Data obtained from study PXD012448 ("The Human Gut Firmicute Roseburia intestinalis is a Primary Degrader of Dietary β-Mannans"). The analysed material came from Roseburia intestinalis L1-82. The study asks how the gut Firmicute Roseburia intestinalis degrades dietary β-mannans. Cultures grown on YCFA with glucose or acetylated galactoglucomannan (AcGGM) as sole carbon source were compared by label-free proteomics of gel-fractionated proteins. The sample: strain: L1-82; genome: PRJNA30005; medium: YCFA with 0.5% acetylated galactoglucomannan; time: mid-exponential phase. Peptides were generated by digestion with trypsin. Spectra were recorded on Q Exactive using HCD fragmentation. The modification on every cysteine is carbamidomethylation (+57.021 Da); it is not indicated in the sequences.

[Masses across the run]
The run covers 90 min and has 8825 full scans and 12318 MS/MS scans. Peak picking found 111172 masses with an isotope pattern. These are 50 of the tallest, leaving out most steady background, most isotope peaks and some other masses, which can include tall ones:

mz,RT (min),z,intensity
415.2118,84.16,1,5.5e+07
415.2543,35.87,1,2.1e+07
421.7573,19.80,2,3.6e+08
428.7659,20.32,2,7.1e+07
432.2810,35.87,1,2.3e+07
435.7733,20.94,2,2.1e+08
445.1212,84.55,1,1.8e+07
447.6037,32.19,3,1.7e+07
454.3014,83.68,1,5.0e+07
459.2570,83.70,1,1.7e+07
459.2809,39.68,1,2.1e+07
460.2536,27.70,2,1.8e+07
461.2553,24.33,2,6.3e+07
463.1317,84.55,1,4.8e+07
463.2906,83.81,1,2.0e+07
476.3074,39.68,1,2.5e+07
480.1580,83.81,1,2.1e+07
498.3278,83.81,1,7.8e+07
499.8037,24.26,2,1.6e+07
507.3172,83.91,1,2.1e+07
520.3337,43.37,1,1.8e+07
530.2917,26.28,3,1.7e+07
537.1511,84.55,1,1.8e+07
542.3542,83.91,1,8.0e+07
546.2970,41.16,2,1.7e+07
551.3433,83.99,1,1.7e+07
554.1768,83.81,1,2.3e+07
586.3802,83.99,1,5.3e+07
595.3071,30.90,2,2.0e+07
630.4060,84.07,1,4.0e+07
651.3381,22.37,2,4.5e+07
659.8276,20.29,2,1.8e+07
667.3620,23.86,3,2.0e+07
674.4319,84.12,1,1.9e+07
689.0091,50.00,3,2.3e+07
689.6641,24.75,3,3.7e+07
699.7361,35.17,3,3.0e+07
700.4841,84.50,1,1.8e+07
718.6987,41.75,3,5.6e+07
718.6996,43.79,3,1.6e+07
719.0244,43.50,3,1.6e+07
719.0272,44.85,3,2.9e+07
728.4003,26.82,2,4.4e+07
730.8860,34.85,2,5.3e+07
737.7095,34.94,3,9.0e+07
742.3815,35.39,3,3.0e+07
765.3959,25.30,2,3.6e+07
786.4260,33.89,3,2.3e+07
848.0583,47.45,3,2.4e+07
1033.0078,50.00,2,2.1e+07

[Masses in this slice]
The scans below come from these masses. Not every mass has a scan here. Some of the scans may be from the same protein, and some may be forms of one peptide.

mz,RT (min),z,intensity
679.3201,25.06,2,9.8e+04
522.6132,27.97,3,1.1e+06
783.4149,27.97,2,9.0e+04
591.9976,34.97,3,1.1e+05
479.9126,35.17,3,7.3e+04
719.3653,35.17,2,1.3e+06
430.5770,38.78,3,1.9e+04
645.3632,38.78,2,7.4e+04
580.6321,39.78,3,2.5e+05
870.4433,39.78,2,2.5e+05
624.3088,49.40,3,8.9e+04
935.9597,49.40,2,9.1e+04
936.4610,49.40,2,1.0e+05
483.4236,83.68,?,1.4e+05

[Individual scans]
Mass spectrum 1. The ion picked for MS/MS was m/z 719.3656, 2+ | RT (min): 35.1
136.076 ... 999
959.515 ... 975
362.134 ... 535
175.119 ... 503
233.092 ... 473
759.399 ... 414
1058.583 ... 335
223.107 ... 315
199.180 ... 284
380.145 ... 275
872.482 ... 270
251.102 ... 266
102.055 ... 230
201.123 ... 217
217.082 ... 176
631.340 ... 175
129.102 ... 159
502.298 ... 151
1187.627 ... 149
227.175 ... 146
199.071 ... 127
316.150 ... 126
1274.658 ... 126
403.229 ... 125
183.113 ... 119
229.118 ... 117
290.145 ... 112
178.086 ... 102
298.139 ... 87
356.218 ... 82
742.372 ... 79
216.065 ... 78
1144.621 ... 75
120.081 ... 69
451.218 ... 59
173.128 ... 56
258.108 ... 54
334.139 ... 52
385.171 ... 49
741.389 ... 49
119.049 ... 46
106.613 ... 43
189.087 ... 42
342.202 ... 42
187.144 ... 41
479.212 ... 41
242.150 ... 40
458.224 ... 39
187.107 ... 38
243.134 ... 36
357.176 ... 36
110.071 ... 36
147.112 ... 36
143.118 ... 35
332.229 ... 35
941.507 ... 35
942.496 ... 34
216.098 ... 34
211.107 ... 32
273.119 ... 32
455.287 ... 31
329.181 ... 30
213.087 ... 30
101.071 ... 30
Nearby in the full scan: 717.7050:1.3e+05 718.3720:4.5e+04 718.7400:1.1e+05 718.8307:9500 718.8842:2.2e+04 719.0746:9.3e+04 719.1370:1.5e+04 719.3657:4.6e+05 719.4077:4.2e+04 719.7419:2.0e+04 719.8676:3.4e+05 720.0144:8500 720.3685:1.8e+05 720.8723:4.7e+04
Best hit: YSEVSIQEVIDR
Assignment confidence: firm, 99%
What each peak is:
- 175.119: y(1)+
- 290.145: y(2)+
- 403.229: y(3)+
- 502.298: y(4)+
- 631.340: y(5)+
- 759.399: y(6)+
- 872.482: y(7)+
- 959.515: y(8)+
- 1058.583: y(9)+
- 1187.627: y(10)+
- 1274.658: y(11)+
- 251.102: b(2)+
- 380.145: b(3)+
- 479.212: b(4)+
- 273.119: y(2)-NH3+
- 741.389: y(6)-H2O+
- 742.372: y(6)-NH3+
- 941.507: y(8)-H2O+
- 942.496: y(8)-NH3+
- 233.092: b(2)-H2O+
- 362.134: b(3)-H2O+
- 223.107: a(2)+
- 451.218: a(4)+
- 173.128: int. SI-CO
- 183.113: int. SI-H2O
- 187.107: int. VS
- 189.087: int. SE-CO
- 199.071: int. SE-H2O
- 201.123: int. SI
- 211.107: int. EV-H2O
- 217.082: int. SE
- 229.118: int. EV
- 242.150: int. IQ
- 258.108: int. QE
- 298.139: int. SEV-H2O
- 316.150: int. SEV
- 329.181: int. SIQ
- 342.202: int. EVI
- 357.176: int. QEV
- 458.224: int. SIQE
- 101.071: immonium Q
- 102.055: immonium E
- 136.076: immonium Y

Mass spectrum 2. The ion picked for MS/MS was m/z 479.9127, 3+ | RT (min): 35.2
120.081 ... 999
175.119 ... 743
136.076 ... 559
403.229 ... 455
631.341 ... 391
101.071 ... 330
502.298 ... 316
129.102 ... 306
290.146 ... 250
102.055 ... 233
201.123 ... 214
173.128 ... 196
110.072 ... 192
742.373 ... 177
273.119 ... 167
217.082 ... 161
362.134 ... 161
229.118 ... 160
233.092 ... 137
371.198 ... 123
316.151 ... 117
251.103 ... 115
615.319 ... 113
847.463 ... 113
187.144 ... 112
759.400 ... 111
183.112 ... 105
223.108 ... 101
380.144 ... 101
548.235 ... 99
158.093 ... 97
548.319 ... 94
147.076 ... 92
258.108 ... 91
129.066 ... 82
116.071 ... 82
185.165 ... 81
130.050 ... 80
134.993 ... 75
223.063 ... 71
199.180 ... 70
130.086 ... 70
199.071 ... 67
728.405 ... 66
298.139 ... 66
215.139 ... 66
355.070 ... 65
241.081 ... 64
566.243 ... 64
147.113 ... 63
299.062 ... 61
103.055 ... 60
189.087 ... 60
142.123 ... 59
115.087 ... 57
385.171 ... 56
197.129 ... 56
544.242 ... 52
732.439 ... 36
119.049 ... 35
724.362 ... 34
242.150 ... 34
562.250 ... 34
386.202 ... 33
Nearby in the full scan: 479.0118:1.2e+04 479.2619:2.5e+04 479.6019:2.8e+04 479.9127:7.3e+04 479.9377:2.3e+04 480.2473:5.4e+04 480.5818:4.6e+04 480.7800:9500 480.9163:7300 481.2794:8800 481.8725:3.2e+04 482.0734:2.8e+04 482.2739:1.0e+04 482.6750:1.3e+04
The same neutral mass as scan 1, in a different charge state and at about the same time. Shared peaks include that scan's b(2)+, b(3)+, y(1)+, y(2)+, y(3)+, y(4)+, y(5)+ and y(6)+.
Best hit: YSEVSIQEVIDR
Assignment confidence: firm, 99%
What each peak is:
- 175.119: y(1)+
- 290.146: y(2)+
- 403.229: y(3)+
- 502.298: y(4)+
- 631.341: y(5)+
- 759.400: y(6)+
- 251.103: b(2)+
- 380.144: b(3)+
- 566.243: b(5)+
- 158.093: y(1)-NH3+
- 273.119: y(2)-NH3+
- 386.202: y(3)-NH3+
- 742.373: y(6)-NH3+
- 371.198: y(6)-H2O++
- 233.092: b(2)-H2O+
- 362.134: b(3)-H2O+
- 548.235: b(5)-H2O+
- 223.108: a(2)+
- 173.128: int. SI-CO
- 183.112: int. SI-H2O
- 189.087: int. SE-CO
- 199.071: int. SE-H2O
- 201.123: int. SI
- 217.082: int. SE
- 229.118: int. EV
- 242.150: int. IQ
- 258.108: int. QE
- 298.139: int. SEV-H2O
- 316.151: int. SEV
- 101.071: immonium Q
- 102.055: immonium E
- 136.076: immonium Y

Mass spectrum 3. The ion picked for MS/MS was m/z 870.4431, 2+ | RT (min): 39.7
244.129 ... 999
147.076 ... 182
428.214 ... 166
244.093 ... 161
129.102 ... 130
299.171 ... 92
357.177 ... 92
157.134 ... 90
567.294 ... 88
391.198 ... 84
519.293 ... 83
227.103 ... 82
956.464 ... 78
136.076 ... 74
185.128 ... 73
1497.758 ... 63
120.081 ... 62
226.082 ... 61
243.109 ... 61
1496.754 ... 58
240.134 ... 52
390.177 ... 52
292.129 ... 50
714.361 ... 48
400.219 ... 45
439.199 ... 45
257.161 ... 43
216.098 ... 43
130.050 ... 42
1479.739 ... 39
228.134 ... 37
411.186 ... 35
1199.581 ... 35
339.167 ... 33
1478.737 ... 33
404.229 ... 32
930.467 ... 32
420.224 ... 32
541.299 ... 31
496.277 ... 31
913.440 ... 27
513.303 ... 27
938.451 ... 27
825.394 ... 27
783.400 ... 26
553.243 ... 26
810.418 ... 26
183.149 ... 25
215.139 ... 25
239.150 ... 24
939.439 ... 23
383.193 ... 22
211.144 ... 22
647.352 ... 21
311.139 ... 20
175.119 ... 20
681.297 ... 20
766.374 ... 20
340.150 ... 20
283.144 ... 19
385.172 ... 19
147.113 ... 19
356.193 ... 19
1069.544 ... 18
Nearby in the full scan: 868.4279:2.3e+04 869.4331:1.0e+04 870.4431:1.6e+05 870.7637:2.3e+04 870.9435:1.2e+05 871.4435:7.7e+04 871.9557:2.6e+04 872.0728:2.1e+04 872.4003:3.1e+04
Best hit: ALNEINQFYQKFPQ
Assignment confidence: firm, 99%
What each peak is:
- 147.076: y(1)+
- 244.129: y(2)+
- 391.198: y(3)+
- 519.293: y(4)+
- 647.352: y(5)+
- 810.418: y(6)+
- 1199.581: y(9)+
- 185.128: b(2)+
- 299.171: b(3)+
- 428.214: b(4)+
- 541.299: b(5)+
- 783.400: b(7)+
- 930.467: b(8)+
- 1496.754: b(12)+
- 130.050: y(1)-NH3+
- 227.103: y(2)-NH3+
- 411.186: b(4)-NH3+
- 766.374: b(7)-NH3+
- 913.440: b(8)-NH3+
- 1478.737: b(12)-H2O+
- 1479.739: b(12)-NH3+
- 157.134: a(2)+
- 400.219: a(4)+
- 513.303: a(5)+
- 216.098: int. NE-CO
- 226.082: int. NE-H2O
- 228.134: int. LN
- 243.109: int. NQ
- 244.093: int. NE
- 257.161: int. QK
- 283.144: int. FY-CO
- 292.129: int. YQ
- 311.139: int. FY
- 339.167: int. LNE-H2O
- 356.193: int. INQ
- 357.177: int. LNE
- 390.177: int. NQF
- 404.229: int. QKF
- 420.224: int. YQK
- 439.199: int. QFY
- 553.243: int. NQFY
- 567.294: int. FYQK
- 120.081: immonium F
- 136.076: immonium Y
- 1497.758: b(12)+ 13C

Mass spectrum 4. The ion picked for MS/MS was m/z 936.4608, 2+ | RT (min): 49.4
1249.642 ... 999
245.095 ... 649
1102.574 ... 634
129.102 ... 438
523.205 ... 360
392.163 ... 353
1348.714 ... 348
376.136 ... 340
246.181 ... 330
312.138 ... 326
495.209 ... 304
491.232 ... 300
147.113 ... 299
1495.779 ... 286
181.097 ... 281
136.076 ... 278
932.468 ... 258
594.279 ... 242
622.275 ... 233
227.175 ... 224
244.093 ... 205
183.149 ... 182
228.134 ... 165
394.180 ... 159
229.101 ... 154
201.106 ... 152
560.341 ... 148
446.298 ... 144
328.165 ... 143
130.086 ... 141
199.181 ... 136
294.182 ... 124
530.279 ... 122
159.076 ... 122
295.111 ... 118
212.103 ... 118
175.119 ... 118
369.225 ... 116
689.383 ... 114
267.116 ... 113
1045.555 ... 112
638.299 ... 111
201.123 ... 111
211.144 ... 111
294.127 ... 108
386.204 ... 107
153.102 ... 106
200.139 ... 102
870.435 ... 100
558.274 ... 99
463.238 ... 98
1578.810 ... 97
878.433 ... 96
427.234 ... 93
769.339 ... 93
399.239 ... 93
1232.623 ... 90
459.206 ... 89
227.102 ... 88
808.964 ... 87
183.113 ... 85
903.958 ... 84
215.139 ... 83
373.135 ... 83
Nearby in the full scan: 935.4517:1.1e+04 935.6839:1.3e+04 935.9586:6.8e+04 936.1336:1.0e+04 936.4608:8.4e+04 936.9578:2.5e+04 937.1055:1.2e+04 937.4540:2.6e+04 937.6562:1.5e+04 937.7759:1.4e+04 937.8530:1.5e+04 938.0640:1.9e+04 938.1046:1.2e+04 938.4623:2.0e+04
Best hit: MPM[Oxidation]FVFGLNEENSIVK isolated at M+1
Assignment confidence: fair, 70%
Not ruled out: M[Oxidation]PMFVFGLNEENSIVK isolated at M+1, speculative, 25%
The peaks do not settle the modification site.
What each peak is for the first candidate:
- 147.113: y(1)+
- 246.181: y(2)+
- 446.298: y(4)+
- 560.341: y(5)+
- 689.383: y(6)+
- 932.468: y(8)+
- 1045.555: y(9)+
- 1102.574: y(10)+
- 1249.642: y(11)+
- 1348.714: y(12)+
- 1495.779: y(13)+
- 870.435: y(15)++
- 229.101: b(2)+
- 376.136: b(3)+
- 523.205: b(4)+
- 622.275: b(5)+
- 769.339: b(6)+
- 129.102: y(1)-H2O+
- 130.086: y(1)-NH3+
- 1232.623: y(11)-NH3+
- 1578.810: y(14)-CH4SO+
- 312.138: b(3)-CH4SO+
- 459.206: b(4)-CH4SO+
- 558.274: b(5)-CH4SO+
- 201.106: a(2)+
- 495.209: a(4)+
- 594.279: a(5)+
- 903.958: parent-CH4SO++
- 183.113: int. SI-H2O
- 200.139: int. LN-CO
- 201.123: int. SI
- 228.134: int. LN
- 244.093: int. NE
- 245.095: int. PM[Oxidation]
- 267.116: int. M[Oxidation]F-CO
- 295.111: int. M[Oxidation]F
- 373.135: int. NEE
- 392.163: int. PM[Oxidation]F
- 394.180: int. M[Oxidation]FV
- 491.232: int. PM[Oxidation]FV
- 638.299: int. PM[Oxidation]FVF

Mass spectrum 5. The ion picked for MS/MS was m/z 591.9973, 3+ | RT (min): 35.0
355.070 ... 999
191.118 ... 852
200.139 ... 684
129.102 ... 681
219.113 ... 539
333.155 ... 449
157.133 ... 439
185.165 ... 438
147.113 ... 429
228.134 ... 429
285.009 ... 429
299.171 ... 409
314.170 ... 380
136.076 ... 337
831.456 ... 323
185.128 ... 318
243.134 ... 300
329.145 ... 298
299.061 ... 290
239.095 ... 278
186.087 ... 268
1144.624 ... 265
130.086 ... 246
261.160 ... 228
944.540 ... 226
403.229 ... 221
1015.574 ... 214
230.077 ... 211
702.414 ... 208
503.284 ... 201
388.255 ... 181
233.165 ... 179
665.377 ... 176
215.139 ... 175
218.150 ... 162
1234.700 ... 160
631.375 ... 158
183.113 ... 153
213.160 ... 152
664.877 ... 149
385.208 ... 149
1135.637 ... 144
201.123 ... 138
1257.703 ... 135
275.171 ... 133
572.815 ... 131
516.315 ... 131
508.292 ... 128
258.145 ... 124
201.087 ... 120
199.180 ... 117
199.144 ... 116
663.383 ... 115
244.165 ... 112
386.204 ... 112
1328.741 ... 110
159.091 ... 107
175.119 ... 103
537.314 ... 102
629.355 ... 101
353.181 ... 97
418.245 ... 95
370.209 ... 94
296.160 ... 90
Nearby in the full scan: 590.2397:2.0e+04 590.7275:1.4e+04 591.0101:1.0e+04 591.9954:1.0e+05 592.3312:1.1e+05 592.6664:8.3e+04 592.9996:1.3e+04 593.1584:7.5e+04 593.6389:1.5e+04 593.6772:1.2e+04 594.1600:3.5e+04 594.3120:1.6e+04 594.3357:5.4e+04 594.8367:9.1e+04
Best hit: FANIAIEAIEAKDIQK
Assignment confidence: firm, 99%
What each peak is:
- 147.113: y(1)+
- 275.171: y(2)+
- 388.255: y(3)+
- 503.284: y(4)+
- 631.375: y(5)+
- 702.414: y(6)+
- 831.456: y(7)+
- 944.540: y(8)+
- 1015.574: y(9)+
- 508.292: y(9)++
- 1144.624: y(10)+
- 572.815: y(10)++
- 1257.703: y(11)+
- 629.355: y(11)++
- 1328.741: y(12)+
- 664.877: y(12)++
- 219.113: b(2)+
- 333.155: b(3)+
- 129.102: y(1)-H2O+
- 130.086: y(1)-NH3+
- 258.145: y(2)-NH3+
- 191.118: a(2)+
- 296.160: int. AIE-H2O
- 299.171: int. ANI
- 314.170: int. AIE
- 370.209: int. ANIA
- 385.208: int. AIEA
- 665.377: y(12)++ 13C

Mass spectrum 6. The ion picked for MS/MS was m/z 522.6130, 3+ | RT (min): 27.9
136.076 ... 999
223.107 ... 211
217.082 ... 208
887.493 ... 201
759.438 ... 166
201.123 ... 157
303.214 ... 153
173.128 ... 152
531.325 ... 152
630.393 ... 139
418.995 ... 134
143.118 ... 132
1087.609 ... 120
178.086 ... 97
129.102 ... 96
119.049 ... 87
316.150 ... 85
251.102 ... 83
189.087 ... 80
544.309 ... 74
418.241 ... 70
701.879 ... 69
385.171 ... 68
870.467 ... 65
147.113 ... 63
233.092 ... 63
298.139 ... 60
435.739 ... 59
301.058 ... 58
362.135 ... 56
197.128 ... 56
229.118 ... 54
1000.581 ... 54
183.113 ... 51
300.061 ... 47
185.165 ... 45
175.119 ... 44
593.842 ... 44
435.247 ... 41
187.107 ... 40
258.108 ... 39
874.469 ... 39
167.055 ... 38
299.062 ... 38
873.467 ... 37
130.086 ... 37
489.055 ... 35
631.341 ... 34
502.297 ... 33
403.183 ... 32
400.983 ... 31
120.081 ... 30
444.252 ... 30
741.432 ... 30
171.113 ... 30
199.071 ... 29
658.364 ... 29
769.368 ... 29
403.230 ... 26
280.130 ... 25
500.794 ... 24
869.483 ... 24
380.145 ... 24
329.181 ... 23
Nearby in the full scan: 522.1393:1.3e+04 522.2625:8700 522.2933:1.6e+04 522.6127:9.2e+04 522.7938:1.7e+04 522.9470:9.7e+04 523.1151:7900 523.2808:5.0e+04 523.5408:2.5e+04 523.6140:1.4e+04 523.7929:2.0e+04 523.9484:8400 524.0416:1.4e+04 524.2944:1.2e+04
Relative to scan 1, the neutral mass is about 128.10 Da heavier. Shared peaks include that scan's b(2)+ and b(3)+. Moved by the same mass: scan 1's y(1)+ to 303.214 (y(2)+ here), y(2)+ to 418.241 (y(3)+ here), y(3)+ to 531.325 (y(4)+ here), y(4)+ to 630.393 (y(5)+ here), y(5)+ to 759.438 (y(6)+ here).
Best hit: YSEVSIQEVIDRK
Assignment confidence: firm, 99%
What each peak is:
- 147.113: y(1)+
- 303.214: y(2)+
- 418.241: y(3)+
- 531.325: y(4)+
- 630.393: y(5)+
- 759.438: y(6)+
- 887.493: y(7)+
- 444.252: y(7)++
- 1000.581: y(8)+
- 500.794: y(8)++
- 1087.609: y(9)+
- 544.309: y(9)++
- 593.842: y(10)++
- 658.364: y(11)++
- 701.879: y(12)++
- 251.102: b(2)+
- 380.145: b(3)+
- 129.102: y(1)-H2O+
- 130.086: y(1)-NH3+
- 741.432: y(6)-H2O+
- 869.483: y(7)-H2O+
- 870.467: y(7)-NH3+
- 435.247: y(7)-H2O++
- 435.739: y(7)-NH3++
- 233.092: b(2)-H2O+
- 362.135: b(3)-H2O+
- 223.107: a(2)+
- 173.128: int. SI-CO
- 183.113: int. SI-H2O
- 187.107: int. VS
- 189.087: int. SE-CO
- 199.071: int. SE-H2O
- 201.123: int. SI
- 217.082: int. SE
- 229.118: int. EV
- 258.108: int. QE
- 298.139: int. SEV-H2O
- 316.150: int. SEV
- 329.181: int. SIQ
- 403.183: int. SEVS
- 136.076: immonium Y

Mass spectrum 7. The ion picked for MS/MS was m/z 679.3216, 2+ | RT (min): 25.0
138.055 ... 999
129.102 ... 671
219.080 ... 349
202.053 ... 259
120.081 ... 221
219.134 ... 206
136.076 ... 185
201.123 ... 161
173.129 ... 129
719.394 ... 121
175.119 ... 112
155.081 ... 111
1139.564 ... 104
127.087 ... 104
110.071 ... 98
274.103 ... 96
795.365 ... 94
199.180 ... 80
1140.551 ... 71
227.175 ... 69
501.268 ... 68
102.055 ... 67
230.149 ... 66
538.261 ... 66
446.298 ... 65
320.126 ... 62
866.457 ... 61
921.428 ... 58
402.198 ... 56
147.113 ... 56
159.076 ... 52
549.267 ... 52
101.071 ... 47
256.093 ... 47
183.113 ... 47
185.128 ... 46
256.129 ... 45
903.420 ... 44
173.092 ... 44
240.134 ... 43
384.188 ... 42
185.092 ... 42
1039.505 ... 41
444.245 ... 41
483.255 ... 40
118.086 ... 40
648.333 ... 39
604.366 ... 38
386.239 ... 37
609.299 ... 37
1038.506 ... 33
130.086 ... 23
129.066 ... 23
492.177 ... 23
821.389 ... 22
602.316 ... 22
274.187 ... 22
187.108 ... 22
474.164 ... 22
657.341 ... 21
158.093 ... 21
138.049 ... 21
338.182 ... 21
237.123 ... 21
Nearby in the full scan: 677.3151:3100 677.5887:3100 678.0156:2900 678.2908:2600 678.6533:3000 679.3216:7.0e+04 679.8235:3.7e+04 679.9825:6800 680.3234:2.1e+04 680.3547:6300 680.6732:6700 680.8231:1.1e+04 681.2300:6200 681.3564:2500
Best hit: AM[Oxidation]TGDFN[Deamidated]GTKVTV
Assignment confidence: firm, 99%
What each peak is:
- 118.086: y(1)+
- 219.134: y(2)+
- 446.298: y(4)+
- 604.366: y(6)+
- 719.394: y(7)+
- 866.457: y(8)+
- 1038.506: y(10)+
- 1139.564: y(11)+
- 219.080: b(2)+
- 320.126: b(3)+
- 492.177: b(5)+
- 201.123: y(2)-H2O+
- 155.081: b(2)-CH4SO+
- 256.129: b(3)-CH4SO+
- 474.164: b(5)-H2O+
- 256.093: int. TGD-H2O
- 274.103: int. TGD
- 386.239: int. GTKV
- 402.198: int. N[Deamidated]GTK
- 120.081: immonium F
- 1039.505: y(10)+ 13C

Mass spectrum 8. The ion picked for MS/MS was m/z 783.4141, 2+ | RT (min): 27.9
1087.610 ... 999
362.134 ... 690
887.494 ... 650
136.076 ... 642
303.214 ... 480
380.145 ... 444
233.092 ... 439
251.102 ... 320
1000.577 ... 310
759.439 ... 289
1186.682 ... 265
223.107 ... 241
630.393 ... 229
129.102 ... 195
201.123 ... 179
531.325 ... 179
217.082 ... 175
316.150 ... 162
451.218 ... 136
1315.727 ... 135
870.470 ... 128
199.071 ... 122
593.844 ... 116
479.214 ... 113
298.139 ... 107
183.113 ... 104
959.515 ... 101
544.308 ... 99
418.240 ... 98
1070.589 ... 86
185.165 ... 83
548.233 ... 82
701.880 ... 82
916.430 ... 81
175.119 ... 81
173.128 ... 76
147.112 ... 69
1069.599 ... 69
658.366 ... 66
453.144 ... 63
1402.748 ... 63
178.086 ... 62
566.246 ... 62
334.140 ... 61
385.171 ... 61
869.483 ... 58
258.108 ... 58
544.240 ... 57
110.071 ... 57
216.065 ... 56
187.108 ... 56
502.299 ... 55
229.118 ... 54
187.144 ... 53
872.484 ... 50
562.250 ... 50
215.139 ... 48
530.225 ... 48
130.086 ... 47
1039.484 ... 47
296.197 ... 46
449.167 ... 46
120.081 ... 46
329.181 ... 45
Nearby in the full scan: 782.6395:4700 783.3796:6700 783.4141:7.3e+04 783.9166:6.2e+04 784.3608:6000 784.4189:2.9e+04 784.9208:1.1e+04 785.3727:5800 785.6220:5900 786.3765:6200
Same neutral mass as scan 6, at another charge and at about the same time. The peaks in common include that scan's y(6)+, y(7)+, y(8)+, y(9)+, y(9)++, y(10)++, y(11)++ and y(12)++.
Best hit: YSEVSIQEVIDRK
Assignment confidence: firm, 99%
What each peak is:
- 147.112: y(1)+
- 303.214: y(2)+
- 418.240: y(3)+
- 531.325: y(4)+
- 630.393: y(5)+
- 759.439: y(6)+
- 887.494: y(7)+
- 1000.577: y(8)+
- 1087.610: y(9)+
- 544.308: y(9)++
- 1186.682: y(10)+
- 593.844: y(10)++
- 1315.727: y(11)+
- 658.366: y(11)++
- 1402.748: y(12)+
- 701.880: y(12)++
- 251.102: b(2)+
- 380.145: b(3)+
- 479.214: b(4)+
- 566.246: b(5)+
- 129.102: y(1)-H2O+
- 130.086: y(1)-NH3+
- 869.483: y(7)-H2O+
- 870.470: y(7)-NH3+
- 1069.599: y(9)-H2O+
- 1070.589: y(9)-NH3+
- 233.092: b(2)-H2O+
- 362.134: b(3)-H2O+
- 548.233: b(5)-H2O+
- 223.107: a(2)+
- 451.218: a(4)+
- 173.128: int. SI-CO
- 183.113: int. SI-H2O
- 187.108: int. VS
- 199.071: int. SE-H2O
- 201.123: int. SI
- 217.082: int. SE
- 229.118: int. EV
- 258.108: int. QE
- 298.139: int. SEV-H2O
- 316.150: int. SEV
- 329.181: int. SIQ
- 136.076: immonium Y

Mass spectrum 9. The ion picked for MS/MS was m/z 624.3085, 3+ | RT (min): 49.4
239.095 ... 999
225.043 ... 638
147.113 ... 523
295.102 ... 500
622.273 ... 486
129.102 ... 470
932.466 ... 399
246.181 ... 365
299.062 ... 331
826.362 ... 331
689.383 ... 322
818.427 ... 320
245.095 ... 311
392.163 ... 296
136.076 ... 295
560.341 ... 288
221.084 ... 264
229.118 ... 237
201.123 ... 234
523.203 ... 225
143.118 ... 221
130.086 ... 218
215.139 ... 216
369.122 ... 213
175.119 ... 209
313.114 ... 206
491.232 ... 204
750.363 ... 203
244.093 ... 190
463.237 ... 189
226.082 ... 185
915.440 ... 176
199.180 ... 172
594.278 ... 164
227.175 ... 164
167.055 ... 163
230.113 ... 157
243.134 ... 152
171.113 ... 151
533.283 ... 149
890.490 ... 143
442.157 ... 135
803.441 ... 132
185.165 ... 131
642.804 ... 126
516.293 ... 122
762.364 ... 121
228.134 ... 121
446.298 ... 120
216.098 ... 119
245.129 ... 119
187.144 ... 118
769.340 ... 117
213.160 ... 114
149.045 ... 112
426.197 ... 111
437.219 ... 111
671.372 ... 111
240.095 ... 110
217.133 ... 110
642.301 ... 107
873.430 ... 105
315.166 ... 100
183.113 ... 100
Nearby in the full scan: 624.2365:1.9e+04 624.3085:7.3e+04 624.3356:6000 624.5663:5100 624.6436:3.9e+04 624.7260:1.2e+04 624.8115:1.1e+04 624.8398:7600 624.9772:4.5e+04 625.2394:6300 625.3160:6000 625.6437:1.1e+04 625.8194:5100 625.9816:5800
Best hit: M[Oxidation]PMFVFGLNEENSIVK
Assignment confidence: good, 95%
What each peak is:
- 147.113: y(1)+
- 246.181: y(2)+
- 446.298: y(4)+
- 560.341: y(5)+
- 689.383: y(6)+
- 818.427: y(7)+
- 932.466: y(8)+
- 245.095: b(2)+
- 523.203: b(4)+
- 622.273: b(5)+
- 769.340: b(6)+
- 826.362: b(7)+
- 129.102: y(1)-H2O+
- 130.086: y(1)-NH3+
- 215.139: y(4)-NH3++
- 671.372: y(6)-H2O+
- 915.440: y(8)-NH3+
- 762.364: b(7)-CH4SO+
- 594.278: a(5)+
- 315.166: int. NSI

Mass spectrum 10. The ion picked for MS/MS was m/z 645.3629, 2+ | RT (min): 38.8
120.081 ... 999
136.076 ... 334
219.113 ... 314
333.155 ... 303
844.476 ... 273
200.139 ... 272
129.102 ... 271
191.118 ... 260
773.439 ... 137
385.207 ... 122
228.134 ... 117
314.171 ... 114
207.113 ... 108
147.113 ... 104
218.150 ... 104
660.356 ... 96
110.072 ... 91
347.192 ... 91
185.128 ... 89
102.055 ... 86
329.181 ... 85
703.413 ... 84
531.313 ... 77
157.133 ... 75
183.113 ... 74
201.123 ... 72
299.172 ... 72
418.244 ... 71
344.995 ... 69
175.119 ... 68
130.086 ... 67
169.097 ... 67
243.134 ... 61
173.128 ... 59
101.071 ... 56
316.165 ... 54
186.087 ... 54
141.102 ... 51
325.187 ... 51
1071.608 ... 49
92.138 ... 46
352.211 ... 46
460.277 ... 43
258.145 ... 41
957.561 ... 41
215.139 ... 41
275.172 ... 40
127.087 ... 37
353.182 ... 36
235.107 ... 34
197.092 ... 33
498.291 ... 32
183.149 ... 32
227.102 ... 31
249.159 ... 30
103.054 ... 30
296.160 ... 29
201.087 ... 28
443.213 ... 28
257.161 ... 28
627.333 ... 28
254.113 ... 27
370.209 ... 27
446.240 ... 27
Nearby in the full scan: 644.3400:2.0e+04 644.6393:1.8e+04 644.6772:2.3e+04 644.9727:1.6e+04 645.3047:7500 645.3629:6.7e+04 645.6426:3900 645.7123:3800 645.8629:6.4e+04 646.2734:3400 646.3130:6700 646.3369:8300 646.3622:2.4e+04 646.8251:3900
Relative to scan 5, this peptide measures about 484.26 Da lighter. The peaks in common include scan 5's b(2)+, b(3)+ and y(1)+. Shifted by that mass: scan 5's y(6)+ to 218.150 (y(2)+ here), y(7)+ to 347.192 (y(3)+ here), y(8)+ to 460.277 (y(4)+ here), y(9)+ to 531.313 (y(5)+ here), y(10)+ to 660.356 (y(6)+ here).
Best hit: FANIAIEAIEAK
Assignment confidence: firm, 99%
What each peak is:
- 147.113: y(1)+
- 218.150: y(2)+
- 347.192: y(3)+
- 460.277: y(4)+
- 531.313: y(5)+
- 660.356: y(6)+
- 773.439: y(7)+
- 844.476: y(8)+
- 957.561: y(9)+
- 1071.608: y(10)+
- 219.113: b(2)+
- 333.155: b(3)+
- 446.240: b(4)+
- 129.102: y(1)-H2O+
- 130.086: y(1)-NH3+
- 200.139: y(2)-H2O+
- 201.123: y(2)-NH3+
- 329.181: y(3)-H2O+
- 191.118: a(2)+
- 418.244: a(4)+
- 157.133: int. IA-CO
- 185.128: int. IA
- 186.087: int. AN
- 201.087: int. EA
- 215.139: int. IE-CO
- 228.134: int. NI
- 243.134: int. IE
- 296.160: int. AIE-H2O
- 299.172: int. ANI
- 314.171: int. AIE
- 370.209: int. ANIA
- 385.207: int. AIEA
- 443.213: int. EAIE
- 102.055: immonium E
- 120.081: immonium F

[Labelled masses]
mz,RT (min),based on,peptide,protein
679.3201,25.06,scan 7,AM[Oxidation]TGDFN[Deamidated]GTKVTV,pyrH
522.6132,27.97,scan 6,YSEVSIQEVIDRK,pyrH
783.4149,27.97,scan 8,YSEVSIQEVIDRK,pyrH
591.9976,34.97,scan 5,FANIAIEAIEAKDIQK,fliS
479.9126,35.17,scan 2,YSEVSIQEVIDR,pyrH
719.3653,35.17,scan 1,YSEVSIQEVIDR,pyrH
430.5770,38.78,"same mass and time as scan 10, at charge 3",FANIAIEAIEAK,fliS
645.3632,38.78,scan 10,FANIAIEAIEAK,fliS
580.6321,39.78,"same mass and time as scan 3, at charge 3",ALNEINQFYQKFPQ,"CSN1S2 of Bos taurus, a contaminant"
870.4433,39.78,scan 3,ALNEINQFYQKFPQ,"CSN1S2 of Bos taurus, a contaminant"
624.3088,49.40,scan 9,M[Oxidation]PMFVFGLNEENSIVK,pyrH
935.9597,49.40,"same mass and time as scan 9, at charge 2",M[Oxidation]PMFVFGLNEENSIVK,pyrH
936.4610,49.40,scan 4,MPM[Oxidation]FVFGLNEENSIVK isolated at M+1 (site uncertain),pyrH
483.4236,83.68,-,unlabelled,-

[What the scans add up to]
- Scans 1, 2, 4, 6, 7, 8 and 9: 4 peptides of Uridylate kinase (pyrH, C7GFX5). These scans cover residues 174-186 and 203-231 of its 231 residues.
- Scans 5 and 10: 2 peptides of Flagellar secretion chaperone FliS (fliS, C7GBH4). These scans cover residues 34-49 of its 126 residues.